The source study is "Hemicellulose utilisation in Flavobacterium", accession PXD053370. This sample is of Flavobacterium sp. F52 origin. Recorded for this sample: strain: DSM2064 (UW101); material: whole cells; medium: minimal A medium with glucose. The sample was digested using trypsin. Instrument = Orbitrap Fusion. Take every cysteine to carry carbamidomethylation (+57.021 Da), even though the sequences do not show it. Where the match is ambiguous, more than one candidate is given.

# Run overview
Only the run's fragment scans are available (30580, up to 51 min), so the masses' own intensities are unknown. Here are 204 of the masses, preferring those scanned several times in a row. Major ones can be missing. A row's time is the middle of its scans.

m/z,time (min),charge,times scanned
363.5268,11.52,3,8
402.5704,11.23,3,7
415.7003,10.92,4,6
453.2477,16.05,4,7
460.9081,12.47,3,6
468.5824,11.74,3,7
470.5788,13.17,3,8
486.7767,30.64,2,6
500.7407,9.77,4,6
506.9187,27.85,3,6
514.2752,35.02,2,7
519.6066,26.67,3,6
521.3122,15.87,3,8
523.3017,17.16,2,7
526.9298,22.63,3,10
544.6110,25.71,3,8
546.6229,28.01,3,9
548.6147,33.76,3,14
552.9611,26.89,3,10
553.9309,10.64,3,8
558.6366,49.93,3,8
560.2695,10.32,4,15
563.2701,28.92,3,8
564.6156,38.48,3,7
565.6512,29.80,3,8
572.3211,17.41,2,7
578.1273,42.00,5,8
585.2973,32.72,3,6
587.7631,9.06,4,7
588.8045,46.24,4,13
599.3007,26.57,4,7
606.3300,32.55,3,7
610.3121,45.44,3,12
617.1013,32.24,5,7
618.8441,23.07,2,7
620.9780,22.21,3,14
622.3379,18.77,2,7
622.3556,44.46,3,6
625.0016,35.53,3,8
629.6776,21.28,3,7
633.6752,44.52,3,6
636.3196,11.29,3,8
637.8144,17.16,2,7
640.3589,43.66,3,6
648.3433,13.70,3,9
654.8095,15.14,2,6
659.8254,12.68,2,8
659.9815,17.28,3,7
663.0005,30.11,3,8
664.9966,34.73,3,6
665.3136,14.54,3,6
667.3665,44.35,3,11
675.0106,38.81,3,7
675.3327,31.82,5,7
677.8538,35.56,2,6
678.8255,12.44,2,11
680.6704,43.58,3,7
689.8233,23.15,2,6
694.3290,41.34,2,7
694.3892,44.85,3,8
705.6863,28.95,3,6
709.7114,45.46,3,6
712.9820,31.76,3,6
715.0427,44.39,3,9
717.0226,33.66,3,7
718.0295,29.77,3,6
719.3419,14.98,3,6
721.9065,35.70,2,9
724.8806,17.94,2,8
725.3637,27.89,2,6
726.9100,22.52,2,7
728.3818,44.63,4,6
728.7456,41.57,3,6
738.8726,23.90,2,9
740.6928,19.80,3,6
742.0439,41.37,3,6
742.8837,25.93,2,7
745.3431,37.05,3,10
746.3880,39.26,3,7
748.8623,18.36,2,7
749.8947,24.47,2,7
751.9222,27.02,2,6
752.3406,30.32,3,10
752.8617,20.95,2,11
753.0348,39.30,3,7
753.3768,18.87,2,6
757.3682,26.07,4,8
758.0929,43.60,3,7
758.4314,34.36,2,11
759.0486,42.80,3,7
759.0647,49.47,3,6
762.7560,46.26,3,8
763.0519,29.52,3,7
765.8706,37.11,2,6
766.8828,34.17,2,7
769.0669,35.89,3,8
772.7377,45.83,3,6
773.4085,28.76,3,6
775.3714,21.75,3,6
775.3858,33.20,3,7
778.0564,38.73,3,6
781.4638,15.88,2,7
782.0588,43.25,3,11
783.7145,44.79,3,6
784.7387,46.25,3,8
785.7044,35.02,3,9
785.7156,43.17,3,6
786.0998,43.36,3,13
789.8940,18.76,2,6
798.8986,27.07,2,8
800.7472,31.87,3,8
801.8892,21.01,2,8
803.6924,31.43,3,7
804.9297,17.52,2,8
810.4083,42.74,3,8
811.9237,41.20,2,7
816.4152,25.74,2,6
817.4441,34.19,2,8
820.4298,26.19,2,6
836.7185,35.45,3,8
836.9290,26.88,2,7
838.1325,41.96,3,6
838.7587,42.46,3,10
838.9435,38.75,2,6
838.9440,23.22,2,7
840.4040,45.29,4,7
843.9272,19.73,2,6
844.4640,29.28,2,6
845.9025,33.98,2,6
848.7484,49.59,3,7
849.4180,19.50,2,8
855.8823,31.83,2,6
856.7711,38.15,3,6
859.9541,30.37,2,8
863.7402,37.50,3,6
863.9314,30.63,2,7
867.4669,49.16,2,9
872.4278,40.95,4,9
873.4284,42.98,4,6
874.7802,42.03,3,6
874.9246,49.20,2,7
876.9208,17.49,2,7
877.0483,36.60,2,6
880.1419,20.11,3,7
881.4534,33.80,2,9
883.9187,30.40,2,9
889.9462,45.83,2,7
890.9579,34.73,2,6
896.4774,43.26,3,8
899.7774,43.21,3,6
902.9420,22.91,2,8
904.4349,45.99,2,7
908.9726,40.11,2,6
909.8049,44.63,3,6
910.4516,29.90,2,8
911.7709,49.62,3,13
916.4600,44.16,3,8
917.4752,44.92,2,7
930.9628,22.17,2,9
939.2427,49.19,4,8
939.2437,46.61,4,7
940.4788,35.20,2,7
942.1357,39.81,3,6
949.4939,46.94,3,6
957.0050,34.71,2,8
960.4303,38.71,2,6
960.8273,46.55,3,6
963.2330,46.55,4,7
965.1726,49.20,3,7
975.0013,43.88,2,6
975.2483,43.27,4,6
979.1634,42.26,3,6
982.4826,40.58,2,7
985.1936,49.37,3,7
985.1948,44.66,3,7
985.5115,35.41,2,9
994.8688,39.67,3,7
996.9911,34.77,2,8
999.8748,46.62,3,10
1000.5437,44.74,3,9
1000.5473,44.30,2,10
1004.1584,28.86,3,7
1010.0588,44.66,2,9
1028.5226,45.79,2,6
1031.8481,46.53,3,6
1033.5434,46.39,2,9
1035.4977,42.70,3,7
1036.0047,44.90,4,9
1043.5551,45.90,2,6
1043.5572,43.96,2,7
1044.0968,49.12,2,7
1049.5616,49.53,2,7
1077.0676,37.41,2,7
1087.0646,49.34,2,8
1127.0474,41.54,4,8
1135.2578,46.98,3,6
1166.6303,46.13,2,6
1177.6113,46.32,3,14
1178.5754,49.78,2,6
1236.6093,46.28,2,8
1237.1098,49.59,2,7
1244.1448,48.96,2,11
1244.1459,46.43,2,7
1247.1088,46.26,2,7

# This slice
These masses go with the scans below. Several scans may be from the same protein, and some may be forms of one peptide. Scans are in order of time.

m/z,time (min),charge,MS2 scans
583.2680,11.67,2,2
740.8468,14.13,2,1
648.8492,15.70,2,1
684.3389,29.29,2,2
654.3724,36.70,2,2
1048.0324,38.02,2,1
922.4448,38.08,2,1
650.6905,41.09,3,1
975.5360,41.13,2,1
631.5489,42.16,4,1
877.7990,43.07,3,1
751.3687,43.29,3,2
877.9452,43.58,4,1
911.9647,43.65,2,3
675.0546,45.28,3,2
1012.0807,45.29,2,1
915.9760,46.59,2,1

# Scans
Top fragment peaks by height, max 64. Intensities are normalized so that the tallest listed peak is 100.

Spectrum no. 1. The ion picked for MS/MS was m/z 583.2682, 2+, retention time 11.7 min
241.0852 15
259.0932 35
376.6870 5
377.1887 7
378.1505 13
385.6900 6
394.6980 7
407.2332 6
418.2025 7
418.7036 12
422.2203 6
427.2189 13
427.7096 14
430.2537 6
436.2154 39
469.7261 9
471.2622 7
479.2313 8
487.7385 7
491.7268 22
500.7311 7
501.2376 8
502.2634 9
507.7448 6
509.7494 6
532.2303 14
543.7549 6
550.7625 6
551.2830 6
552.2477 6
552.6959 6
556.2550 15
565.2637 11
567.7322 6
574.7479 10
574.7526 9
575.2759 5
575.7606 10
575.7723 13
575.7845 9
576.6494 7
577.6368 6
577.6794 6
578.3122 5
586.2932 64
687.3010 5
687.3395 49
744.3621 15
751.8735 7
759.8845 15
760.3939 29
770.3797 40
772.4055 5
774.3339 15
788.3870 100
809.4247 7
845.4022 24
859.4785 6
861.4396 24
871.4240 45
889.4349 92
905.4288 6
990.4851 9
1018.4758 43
Top hit: SRLNDTTTEE (prob. 0.99)
Matched peaks:
378.1505  y3
471.2622  b4
586.2932  b5
687.3395  b6
788.3870  b7
394.6980  b7(2+)
889.4349  b8
1018.4758  b9
259.0932  y2-18
770.3797  b7-18
385.6900  b7-18(2+)
871.4240  b8-18
436.2154  b8-18(2+)
760.3939  a7
861.4396  a8
990.4851  a9
574.7526  prec-17(2+)

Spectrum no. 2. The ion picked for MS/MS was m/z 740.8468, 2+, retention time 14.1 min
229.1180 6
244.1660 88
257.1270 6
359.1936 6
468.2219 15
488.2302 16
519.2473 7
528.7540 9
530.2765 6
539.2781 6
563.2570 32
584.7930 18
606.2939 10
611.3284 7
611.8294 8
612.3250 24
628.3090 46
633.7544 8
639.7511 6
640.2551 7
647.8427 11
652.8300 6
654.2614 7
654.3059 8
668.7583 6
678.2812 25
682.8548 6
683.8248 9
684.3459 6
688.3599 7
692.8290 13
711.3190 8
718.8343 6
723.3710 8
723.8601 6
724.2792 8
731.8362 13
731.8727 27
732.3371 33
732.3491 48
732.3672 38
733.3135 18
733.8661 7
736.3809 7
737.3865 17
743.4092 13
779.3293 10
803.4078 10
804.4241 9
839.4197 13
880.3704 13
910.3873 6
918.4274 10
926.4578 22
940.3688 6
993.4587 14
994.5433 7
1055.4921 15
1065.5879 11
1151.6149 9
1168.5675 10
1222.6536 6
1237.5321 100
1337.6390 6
Top hit: RYQDDTTIEDPK (prob. 0.99)
Matched peaks:
244.1660  y2
359.1936  y3
488.2302  y4
803.4078  y7
918.4274  y8
563.2570  b4
678.2812  b5
779.3293  b6
880.3704  b7
993.4587  b8
1237.5321  b10
684.3459  y6-18
731.8362  prec-18(2+)
732.3371  prec-17(2+)

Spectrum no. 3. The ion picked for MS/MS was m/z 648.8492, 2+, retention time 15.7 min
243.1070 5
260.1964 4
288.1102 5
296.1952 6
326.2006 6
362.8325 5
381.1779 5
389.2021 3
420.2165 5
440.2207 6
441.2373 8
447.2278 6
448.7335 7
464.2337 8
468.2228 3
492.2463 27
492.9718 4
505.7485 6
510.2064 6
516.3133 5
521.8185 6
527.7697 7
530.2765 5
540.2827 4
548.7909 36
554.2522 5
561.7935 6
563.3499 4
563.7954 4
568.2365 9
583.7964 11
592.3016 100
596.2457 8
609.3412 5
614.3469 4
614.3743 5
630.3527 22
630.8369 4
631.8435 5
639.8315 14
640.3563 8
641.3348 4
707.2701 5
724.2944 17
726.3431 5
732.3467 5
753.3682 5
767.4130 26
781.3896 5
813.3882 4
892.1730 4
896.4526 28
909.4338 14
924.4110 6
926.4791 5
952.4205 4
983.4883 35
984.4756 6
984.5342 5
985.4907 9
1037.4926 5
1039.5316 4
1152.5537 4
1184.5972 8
Top hit: ISLSEHNQQLK (prob. 0.99)
Matched peaks:
260.1964  y2
516.3133  y4
630.3527  y5
767.4130  y6
896.4526  y7
448.7335  y7(2+)
983.4883  y8
492.2463  y8(2+)
548.7909  y9(2+)
592.3016  y10(2+)
530.2765  b5
781.3896  b7
909.4338  b8
1037.4926  b9
440.2207  y7-17(2+)
540.2827  y9-17(2+)
583.7964  y10-17(2+)
296.1952  b3-18
639.8315  prec-18(2+)
243.1070  int NQ

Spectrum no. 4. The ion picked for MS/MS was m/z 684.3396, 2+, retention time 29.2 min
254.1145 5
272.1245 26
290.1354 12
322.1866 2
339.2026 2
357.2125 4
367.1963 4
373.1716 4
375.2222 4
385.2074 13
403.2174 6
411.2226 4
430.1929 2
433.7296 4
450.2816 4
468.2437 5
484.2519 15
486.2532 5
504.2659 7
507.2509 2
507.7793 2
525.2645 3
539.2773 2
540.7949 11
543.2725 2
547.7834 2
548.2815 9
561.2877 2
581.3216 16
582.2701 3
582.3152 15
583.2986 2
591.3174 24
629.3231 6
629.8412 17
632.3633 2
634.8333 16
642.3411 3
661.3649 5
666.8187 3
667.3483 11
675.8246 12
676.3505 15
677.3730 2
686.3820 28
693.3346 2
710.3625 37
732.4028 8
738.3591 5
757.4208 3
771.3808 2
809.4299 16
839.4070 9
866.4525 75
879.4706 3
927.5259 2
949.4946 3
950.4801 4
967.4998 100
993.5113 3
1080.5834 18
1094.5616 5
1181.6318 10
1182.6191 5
Top hit: WSTNFALHYTK (prob. 0.90)
Source protein: TonB-dependent receptor (NU08_3757, A0A444VU52, Flavobacterium anhuiense)
Matched peaks:
411.2226  y3
548.2815  y4
661.3649  y5
732.4028  y6
879.4706  y7
993.5113  y8
1094.5616  y9
547.7834  y9(2+)
675.8246  prec-17(2+)

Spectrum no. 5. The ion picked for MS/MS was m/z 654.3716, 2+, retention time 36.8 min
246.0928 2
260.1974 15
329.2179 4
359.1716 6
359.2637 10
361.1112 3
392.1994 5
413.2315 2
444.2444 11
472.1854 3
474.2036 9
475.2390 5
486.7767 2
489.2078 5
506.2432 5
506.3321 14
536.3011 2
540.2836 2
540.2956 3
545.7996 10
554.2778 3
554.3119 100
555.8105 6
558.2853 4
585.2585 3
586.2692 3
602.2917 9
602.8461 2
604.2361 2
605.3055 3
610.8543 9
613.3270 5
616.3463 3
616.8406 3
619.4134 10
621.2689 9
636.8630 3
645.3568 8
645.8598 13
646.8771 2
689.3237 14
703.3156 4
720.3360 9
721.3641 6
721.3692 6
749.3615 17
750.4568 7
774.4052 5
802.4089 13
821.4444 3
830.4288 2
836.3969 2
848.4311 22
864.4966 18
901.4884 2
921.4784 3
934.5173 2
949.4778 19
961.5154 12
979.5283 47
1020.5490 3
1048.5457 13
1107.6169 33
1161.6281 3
Top hit: SIKDNMLFVLK (prob. 0.99)
Matched peaks:
260.1974  y2
359.2637  y3
506.3321  y4
619.4134  y5
750.4568  y6
864.4966  y7
979.5283  y8
1107.6169  y9
554.3119  y9(2+)
610.8543  y10(2+)
329.2179  b3
444.2444  b4
558.2853  b5
689.3237  b6
802.4089  b7
949.4778  b8
475.2390  b8(2+)
1048.5457  b9
1161.6281  b10
961.5154  y8-18
545.7996  y9-17(2+)
921.4784  a8
1020.5490  a9
645.8598  prec-17(2+)
359.1716  int NML
392.1994  int MLF
489.2078  int KDNM
506.2432  int NMLF

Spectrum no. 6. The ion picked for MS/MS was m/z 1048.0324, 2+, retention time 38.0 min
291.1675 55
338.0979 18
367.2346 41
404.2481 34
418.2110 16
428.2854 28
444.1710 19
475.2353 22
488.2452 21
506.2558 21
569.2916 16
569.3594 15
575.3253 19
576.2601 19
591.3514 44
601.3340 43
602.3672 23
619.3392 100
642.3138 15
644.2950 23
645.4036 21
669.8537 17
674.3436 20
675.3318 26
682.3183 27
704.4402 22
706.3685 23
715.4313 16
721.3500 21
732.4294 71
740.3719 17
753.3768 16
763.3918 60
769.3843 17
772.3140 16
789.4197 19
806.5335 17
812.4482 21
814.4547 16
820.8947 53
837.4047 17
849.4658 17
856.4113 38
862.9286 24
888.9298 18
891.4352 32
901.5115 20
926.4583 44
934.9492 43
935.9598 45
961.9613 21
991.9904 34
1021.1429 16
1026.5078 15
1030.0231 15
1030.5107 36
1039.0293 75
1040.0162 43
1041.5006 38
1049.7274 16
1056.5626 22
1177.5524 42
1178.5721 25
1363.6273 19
Top hit: ILSAAYLWHNYGNSTIGSK (prob. 0.99)
Matched peaks:
291.1675  y3
404.2481  y4
706.3685  y7
763.3918  y8
926.4583  y9
1177.5524  y11
1363.6273  y12
682.3183  y12(2+)
891.4352  y16(2+)
934.9492  y17(2+)
619.3392  b6
732.4294  b7
367.2346  b4-18
601.3340  b6-18
837.4047  b15-18(2+)
591.3514  a6
1039.0293  prec-18(2+)

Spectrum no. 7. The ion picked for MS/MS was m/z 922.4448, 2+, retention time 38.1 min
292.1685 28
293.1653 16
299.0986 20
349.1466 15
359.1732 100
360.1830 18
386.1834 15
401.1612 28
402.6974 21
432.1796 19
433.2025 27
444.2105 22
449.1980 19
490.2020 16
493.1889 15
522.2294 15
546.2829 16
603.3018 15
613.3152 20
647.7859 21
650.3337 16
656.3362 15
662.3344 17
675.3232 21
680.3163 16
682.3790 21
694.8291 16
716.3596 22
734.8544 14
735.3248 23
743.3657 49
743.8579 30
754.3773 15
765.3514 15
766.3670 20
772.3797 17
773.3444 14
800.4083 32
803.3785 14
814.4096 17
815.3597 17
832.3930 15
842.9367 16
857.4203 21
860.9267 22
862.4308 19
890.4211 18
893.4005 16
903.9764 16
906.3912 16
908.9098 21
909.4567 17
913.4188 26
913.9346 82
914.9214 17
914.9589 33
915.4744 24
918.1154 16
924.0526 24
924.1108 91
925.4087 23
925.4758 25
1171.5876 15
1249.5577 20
Top hit: MNIYKDYIQEIEER (prob. 0.99)
Matched peaks:
433.2025  y3
546.2829  y4
675.3232  y5
803.3785  y6
743.3657  y11(2+)
359.1732  b3
522.2294  b4
650.3337  b5
765.3514  b6
734.8544  y11-17(2+)
913.4188  prec-18(2+)
913.9346  prec-17(2+)

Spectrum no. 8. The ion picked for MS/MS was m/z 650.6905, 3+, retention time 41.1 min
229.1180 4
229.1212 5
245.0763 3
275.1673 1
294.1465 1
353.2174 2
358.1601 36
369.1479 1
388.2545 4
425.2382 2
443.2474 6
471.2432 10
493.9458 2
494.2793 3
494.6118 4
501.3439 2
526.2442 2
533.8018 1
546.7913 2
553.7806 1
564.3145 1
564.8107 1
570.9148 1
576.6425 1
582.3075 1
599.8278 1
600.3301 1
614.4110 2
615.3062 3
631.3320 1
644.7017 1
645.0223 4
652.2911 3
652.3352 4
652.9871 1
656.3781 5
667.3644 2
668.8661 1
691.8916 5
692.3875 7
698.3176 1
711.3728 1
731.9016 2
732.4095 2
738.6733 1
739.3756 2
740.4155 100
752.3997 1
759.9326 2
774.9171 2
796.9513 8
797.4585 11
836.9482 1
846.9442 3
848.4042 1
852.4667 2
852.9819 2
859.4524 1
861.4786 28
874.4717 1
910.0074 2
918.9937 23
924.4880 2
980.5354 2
Top hit: IDEIPALAFDHNIILQK (prob. 0.99)
Matched peaks:
275.1673  y2
388.2545  y3
501.3439  y4
980.5354  y8
564.3145  y9(2+)
599.8278  y10(2+)
656.3781  y11(2+)
691.8916  y12(2+)
740.4155  y13(2+)
796.9513  y14(2+)
861.4786  y15(2+)
918.9937  y16(2+)
229.1180  b2
358.1601  b3
471.2432  b4
731.9016  y13-17(2+)
852.4667  y15-18(2+)
852.9819  y15-17(2+)
443.2474  a4
645.0223  prec-17(3+)
245.0763  int DE
353.2174  int PALA
564.8107  y9(2+) 13C
600.3301  y10(2+) 13C
692.3875  y12(2+) 13C
732.4095  y13-17(2+) 13C
797.4585  y14(2+) 13C

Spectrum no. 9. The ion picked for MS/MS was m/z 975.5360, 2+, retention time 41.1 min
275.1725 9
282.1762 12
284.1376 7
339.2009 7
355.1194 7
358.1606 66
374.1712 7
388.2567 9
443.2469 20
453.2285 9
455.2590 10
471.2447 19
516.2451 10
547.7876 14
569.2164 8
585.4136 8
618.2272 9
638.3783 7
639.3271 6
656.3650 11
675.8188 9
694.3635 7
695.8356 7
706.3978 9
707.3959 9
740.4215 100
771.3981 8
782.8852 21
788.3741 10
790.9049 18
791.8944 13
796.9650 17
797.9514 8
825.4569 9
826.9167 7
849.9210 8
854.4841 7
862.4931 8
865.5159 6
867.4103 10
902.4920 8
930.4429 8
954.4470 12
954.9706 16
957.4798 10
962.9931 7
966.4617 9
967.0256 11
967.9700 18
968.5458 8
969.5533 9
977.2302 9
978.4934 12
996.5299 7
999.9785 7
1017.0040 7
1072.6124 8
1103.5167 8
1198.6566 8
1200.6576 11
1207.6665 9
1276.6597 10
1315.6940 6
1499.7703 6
Same neutral mass as scan 8, at another charge and at about the same time. The peaks in common include scan 8's b3, b4, y2, y3, y11(2+), y13(2+) and y14(2+).
Top hit: IDEIPALAFDHNIILQK (prob. 0.99)
Matched peaks:
275.1725  y2
388.2567  y3
865.5159  y7
1198.6566  y10
656.3650  y11(2+)
740.4215  y13(2+)
796.9650  y14(2+)
358.1606  b3
471.2447  b4
639.3271  b6
902.4920  b16(2+)
453.2285  b4-18
443.2469  a4
967.0256  prec-17(2+)

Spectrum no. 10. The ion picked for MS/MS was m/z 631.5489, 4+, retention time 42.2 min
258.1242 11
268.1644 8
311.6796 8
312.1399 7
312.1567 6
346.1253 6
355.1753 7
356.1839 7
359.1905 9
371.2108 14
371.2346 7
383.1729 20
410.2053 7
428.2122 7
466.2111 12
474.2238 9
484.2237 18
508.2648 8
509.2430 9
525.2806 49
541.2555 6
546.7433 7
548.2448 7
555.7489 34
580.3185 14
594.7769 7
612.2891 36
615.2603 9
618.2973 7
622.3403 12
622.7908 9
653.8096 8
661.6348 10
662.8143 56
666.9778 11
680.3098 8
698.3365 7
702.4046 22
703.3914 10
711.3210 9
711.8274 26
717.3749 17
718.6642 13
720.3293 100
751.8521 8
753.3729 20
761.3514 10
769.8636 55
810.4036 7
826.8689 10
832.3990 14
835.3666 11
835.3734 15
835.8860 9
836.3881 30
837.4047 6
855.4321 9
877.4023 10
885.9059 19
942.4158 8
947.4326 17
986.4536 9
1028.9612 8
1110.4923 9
Top hit: WALPGPMTMVDTLYDDHYKNR (prob. 0.99)
Matched peaks:
580.3185  y4
717.3749  y5
359.1905  y5(2+)
832.3990  y6
947.4326  y7
474.2238  y7(2+)
1110.4923  y8
555.7489  y8(2+)
612.2891  y9(2+)
662.8143  y10(2+)
720.3293  y11(2+)
769.8636  y12(2+)
835.3734  y13(2+)
885.9059  y14(2+)
666.9778  y16(3+)
258.1242  b2
371.2108  b3
525.2806  b5
622.3403  b6
753.3729  b7
546.7433  y8-18(2+)
653.8096  y10-18(2+)
711.3210  y11-18(2+)
711.8274  y11-17(2+)
761.3514  y12-17(2+)
826.8689  y13-17(2+)
877.4023  y14-17(2+)
942.4158  y15-18(2+)
268.1644  int LPG
383.1729  int PGPM
484.2237  int PGPMT
615.2603  int PGPMTM

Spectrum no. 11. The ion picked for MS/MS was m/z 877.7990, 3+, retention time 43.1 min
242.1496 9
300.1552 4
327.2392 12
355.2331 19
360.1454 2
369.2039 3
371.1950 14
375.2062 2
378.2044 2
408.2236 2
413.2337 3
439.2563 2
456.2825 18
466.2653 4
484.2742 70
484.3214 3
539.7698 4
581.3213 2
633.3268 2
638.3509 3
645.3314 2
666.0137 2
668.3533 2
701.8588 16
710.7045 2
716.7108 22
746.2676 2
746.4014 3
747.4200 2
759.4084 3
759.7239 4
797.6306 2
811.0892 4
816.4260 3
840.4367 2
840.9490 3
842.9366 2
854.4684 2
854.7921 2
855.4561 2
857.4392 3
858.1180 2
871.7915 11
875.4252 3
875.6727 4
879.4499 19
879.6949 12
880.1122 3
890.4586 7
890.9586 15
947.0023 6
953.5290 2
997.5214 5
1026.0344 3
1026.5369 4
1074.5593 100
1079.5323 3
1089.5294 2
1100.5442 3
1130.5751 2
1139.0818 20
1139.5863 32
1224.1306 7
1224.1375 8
Top hit: ALGLEPGTITYIPNLGKDMVLEMR (prob. 0.90)
Source protein: PASTA domain protein (BB050_00030, A0AAC9GHJ4, Flavobacterium anhuiense)
Matched peaks:
539.7698  y9(2+)
701.8588  y12(2+)
890.4586  y15(2+)
947.0023  y16(2+)
997.5214  y17(2+)
1026.0344  y18(2+)
1074.5593  y19(2+)
1139.0818  y20(2+)
1224.1375  y22(2+)
816.4260  y22(3+)
242.1496  b3
355.2331  b4
484.2742  b5
581.3213  b6
638.3509  b7
953.5290  b10
1130.5751  y20-17(2+)
466.2653  b5-18
327.2392  a4
456.2825  a5
871.7915  prec-18(3+)
300.1552  int GLE
378.2044  int ITY
633.3268  int PGTITY
890.9586  y15(2+) 13C
1026.5369  y18(2+) 13C
1139.5863  y20(2+) 13C

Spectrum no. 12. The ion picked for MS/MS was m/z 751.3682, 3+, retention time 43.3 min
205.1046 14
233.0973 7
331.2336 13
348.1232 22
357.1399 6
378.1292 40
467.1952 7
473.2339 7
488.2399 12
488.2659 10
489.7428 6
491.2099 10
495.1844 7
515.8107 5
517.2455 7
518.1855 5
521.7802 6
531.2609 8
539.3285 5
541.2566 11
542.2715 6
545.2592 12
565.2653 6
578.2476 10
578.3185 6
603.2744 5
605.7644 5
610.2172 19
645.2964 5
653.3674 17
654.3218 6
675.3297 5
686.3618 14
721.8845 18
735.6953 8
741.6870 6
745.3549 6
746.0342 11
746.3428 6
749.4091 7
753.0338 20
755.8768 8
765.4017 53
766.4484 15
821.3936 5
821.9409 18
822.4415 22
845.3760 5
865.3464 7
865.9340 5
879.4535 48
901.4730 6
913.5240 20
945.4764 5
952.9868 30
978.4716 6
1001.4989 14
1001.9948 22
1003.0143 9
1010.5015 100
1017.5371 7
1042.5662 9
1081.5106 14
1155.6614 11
Top hit: TMDFDLSASELEFINHAIAK (prob. 0.99)
Matched peaks:
331.2336  y3
539.3285  y5
653.3674  y6
766.4484  y7
913.5240  y8
1042.5662  y9
521.7802  y9(2+)
1155.6614  y10
578.3185  y10(2+)
686.3618  y12(2+)
721.8845  y13(2+)
765.4017  y14(2+)
821.9409  y15(2+)
879.4535  y16(2+)
952.9868  y17(2+)
1010.5015  y18(2+)
233.0973  b2
348.1232  b3
495.1844  b4
610.2172  b5
1001.4989  y18-18(2+)
1001.9948  y18-17(2+)
205.1046  a2
467.1952  a4
745.3549  prec-18(3+)
378.1292  int DFD
491.2099  int DFDL
822.4415  y15(2+) 13C

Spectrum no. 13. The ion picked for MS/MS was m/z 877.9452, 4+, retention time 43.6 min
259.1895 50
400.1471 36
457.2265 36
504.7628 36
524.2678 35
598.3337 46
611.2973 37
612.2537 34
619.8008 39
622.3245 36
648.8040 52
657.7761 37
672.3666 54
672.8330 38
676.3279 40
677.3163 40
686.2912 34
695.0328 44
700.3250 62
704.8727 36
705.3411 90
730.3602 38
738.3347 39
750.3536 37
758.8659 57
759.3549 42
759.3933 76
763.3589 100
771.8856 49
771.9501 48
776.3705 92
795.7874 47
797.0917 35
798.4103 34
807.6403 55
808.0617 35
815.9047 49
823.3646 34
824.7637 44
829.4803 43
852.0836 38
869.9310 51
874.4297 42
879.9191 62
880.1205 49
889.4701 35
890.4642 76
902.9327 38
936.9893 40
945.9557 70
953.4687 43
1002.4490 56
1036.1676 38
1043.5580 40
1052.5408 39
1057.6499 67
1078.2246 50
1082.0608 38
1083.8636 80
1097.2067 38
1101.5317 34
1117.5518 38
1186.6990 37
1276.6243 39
Top hit: FLTDYNKDAIDEVLLKPWTEEVLADNESLK (prob. 0.60)
Matched peaks:
705.3411  y6
776.3705  y7
889.4701  y8
1117.5518  y10
815.9047  y14(2+)
648.8040  b11(2+)
1083.8636  b28(3+)
759.3549  y7-17
758.8659  y13-17(2+)

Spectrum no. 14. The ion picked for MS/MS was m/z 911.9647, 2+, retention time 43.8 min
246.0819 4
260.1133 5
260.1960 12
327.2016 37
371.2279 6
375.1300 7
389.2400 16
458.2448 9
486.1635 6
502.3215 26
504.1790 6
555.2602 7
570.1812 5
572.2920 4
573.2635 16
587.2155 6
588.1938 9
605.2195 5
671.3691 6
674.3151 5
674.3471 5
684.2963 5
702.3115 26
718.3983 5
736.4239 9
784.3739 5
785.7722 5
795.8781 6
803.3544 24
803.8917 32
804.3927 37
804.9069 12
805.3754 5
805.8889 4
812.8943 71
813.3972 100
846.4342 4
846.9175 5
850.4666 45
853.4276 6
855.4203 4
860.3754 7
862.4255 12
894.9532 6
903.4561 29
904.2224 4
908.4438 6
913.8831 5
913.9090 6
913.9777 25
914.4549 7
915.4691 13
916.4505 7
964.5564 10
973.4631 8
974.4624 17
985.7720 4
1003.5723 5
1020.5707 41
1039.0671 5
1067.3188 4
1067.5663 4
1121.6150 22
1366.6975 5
Top hit: VVQMDETGINSFLEKL (prob. 0.99)
Matched peaks:
260.1960  y2
389.2400  y3
502.3215  y4
736.4239  y6
850.4666  y7
1020.5707  y9
1121.6150  y10
812.8943  y14(2+)
862.4255  y15(2+)
327.2016  b3
458.2448  b4
573.2635  b5
702.3115  b6
803.3544  b7
860.3754  b8
973.4631  b9
371.2279  y3-18
674.3471  y12-18(2+)
803.8917  y14-18(2+)
804.3927  y14-17(2+)
853.4276  y15-18(2+)
555.2602  b5-18
684.2963  b6-18
674.3151  a6
903.4561  prec-17(2+)
375.1300  int QMD
813.3972  y14(2+) 13C

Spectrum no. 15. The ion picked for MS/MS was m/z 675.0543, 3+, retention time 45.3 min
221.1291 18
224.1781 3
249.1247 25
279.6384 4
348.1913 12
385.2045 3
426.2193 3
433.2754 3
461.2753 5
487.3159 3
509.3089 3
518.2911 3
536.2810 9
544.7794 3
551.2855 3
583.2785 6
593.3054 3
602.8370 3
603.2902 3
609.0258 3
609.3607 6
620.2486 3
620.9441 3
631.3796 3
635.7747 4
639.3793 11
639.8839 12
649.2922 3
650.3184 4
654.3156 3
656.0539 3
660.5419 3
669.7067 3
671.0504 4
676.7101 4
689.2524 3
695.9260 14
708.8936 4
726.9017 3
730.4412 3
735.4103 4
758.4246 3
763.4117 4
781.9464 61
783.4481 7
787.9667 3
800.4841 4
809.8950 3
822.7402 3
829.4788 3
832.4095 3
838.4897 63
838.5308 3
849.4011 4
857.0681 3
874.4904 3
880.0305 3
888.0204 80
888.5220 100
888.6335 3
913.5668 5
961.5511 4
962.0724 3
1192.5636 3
Top hit: TFVIGDIHGGLLALEQVLK (prob. 0.99)
Matched peaks:
487.3159  y4
800.4841  y7
913.5668  y8
639.3793  y12(2+)
695.9260  y13(2+)
781.9464  y15(2+)
838.4897  y16(2+)
888.0204  y17(2+)
961.5511  y18(2+)
249.1247  b2
348.1913  b3
461.2753  b4
518.2911  b5
783.4481  y7-17
829.4788  y16-18(2+)
221.1291  a2
385.2045  int VIGD
639.8839  y12(2+) 13C
888.5220  y17(2+) 13C

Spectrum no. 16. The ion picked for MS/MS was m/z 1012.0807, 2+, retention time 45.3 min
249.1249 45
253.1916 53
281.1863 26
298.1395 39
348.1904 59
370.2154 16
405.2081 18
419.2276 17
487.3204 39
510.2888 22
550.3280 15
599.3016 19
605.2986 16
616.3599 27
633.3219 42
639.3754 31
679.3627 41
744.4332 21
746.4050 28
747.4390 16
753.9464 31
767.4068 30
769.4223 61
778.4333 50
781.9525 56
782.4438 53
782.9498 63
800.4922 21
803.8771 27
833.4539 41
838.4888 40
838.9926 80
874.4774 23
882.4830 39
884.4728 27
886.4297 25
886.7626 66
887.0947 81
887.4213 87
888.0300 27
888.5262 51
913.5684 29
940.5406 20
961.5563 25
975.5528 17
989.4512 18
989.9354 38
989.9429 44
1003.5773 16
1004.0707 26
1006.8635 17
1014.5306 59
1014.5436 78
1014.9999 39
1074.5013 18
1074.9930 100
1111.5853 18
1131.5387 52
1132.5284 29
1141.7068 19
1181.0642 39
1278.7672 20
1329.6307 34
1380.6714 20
The same neutral mass as scan 15, in a different charge state and at about the same time. Recurring here: that scan's y4, y7, y8, y12(2+), y15(2+), y16(2+), y17(2+) and y18(2+).
Top hit: TFVIGDIHGGLLALEQVLK (prob. 0.99)
Matched peaks:
487.3204  y4
616.3599  y5
800.4922  y7
913.5684  y8
639.3754  y12(2+)
781.9525  y15(2+)
838.4888  y16(2+)
888.0300  y17(2+)
961.5563  y18(2+)
249.1249  b2
348.1904  b3
633.3219  b6
746.4050  b7
882.4830  b17(2+)
744.4332  y14-18(2+)
1003.5773  prec-17(2+)
838.9926  y16(2+) 13C
888.5262  y17(2+) 13C
1004.0707  prec-17(2+) 13C

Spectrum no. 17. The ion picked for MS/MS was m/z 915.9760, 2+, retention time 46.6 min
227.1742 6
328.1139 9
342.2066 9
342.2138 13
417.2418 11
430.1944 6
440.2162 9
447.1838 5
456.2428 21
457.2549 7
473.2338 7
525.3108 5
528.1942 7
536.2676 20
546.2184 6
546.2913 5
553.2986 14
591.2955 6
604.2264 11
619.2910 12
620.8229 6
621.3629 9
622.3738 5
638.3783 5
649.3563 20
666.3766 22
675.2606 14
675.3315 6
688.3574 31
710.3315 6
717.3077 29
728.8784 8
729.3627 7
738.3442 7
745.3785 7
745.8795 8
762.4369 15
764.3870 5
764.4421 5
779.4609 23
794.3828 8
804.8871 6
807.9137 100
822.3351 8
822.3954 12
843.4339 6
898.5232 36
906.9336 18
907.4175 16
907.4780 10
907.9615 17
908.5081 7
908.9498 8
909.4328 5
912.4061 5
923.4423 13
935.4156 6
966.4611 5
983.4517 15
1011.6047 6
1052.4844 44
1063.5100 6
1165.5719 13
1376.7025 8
Top hit: LLDNPLIETFEELER (prob. 0.99)
Matched peaks:
417.2418  y3
546.2913  y4
675.3315  y5
822.3954  y6
923.4423  y7
1052.4844  y8
1165.5719  y9
688.3574  y11(2+)
745.3785  y12(2+)
227.1742  b2
342.2066  b3
456.2428  b4
553.2986  b5
666.3766  b6
779.4609  b7
908.5081  b8
794.3828  y13-17(2+)
536.2676  b5-17
649.3563  b6-17
762.4369  b7-17
745.8795  y12(2+) 13C

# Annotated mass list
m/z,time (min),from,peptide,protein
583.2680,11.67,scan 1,SRLNDTTTEE,-
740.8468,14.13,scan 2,RYQDDTTIEDPK,-
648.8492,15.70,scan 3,ISLSEHNQQLK,-
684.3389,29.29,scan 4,WSTNFALHYTK,TonB-dependent receptor (A0A444VU52)
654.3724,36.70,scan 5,SIKDNMLFVLK,-
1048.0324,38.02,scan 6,ILSAAYLWHNYGNSTIGSK,-
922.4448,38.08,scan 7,MNIYKDYIQEIEER,-
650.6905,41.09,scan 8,IDEIPALAFDHNIILQK,-
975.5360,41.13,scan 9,IDEIPALAFDHNIILQK,-
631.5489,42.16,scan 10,WALPGPMTMVDTLYDDHYKNR,-
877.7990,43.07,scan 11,ALGLEPGTITYIPNLGKDMVLEMR,PASTA domain protein (A0AAC9GHJ4)
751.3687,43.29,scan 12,TMDFDLSASELEFINHAIAK,-
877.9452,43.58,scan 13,FLTDYNKDAIDEVLLKPWTEEVLADNESLK (uncertain),-
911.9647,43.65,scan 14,VVQMDETGINSFLEKL,-
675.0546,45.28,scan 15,TFVIGDIHGGLLALEQVLK,-
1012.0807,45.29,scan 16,TFVIGDIHGGLLALEQVLK,-
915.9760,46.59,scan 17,LLDNPLIETFEELER,-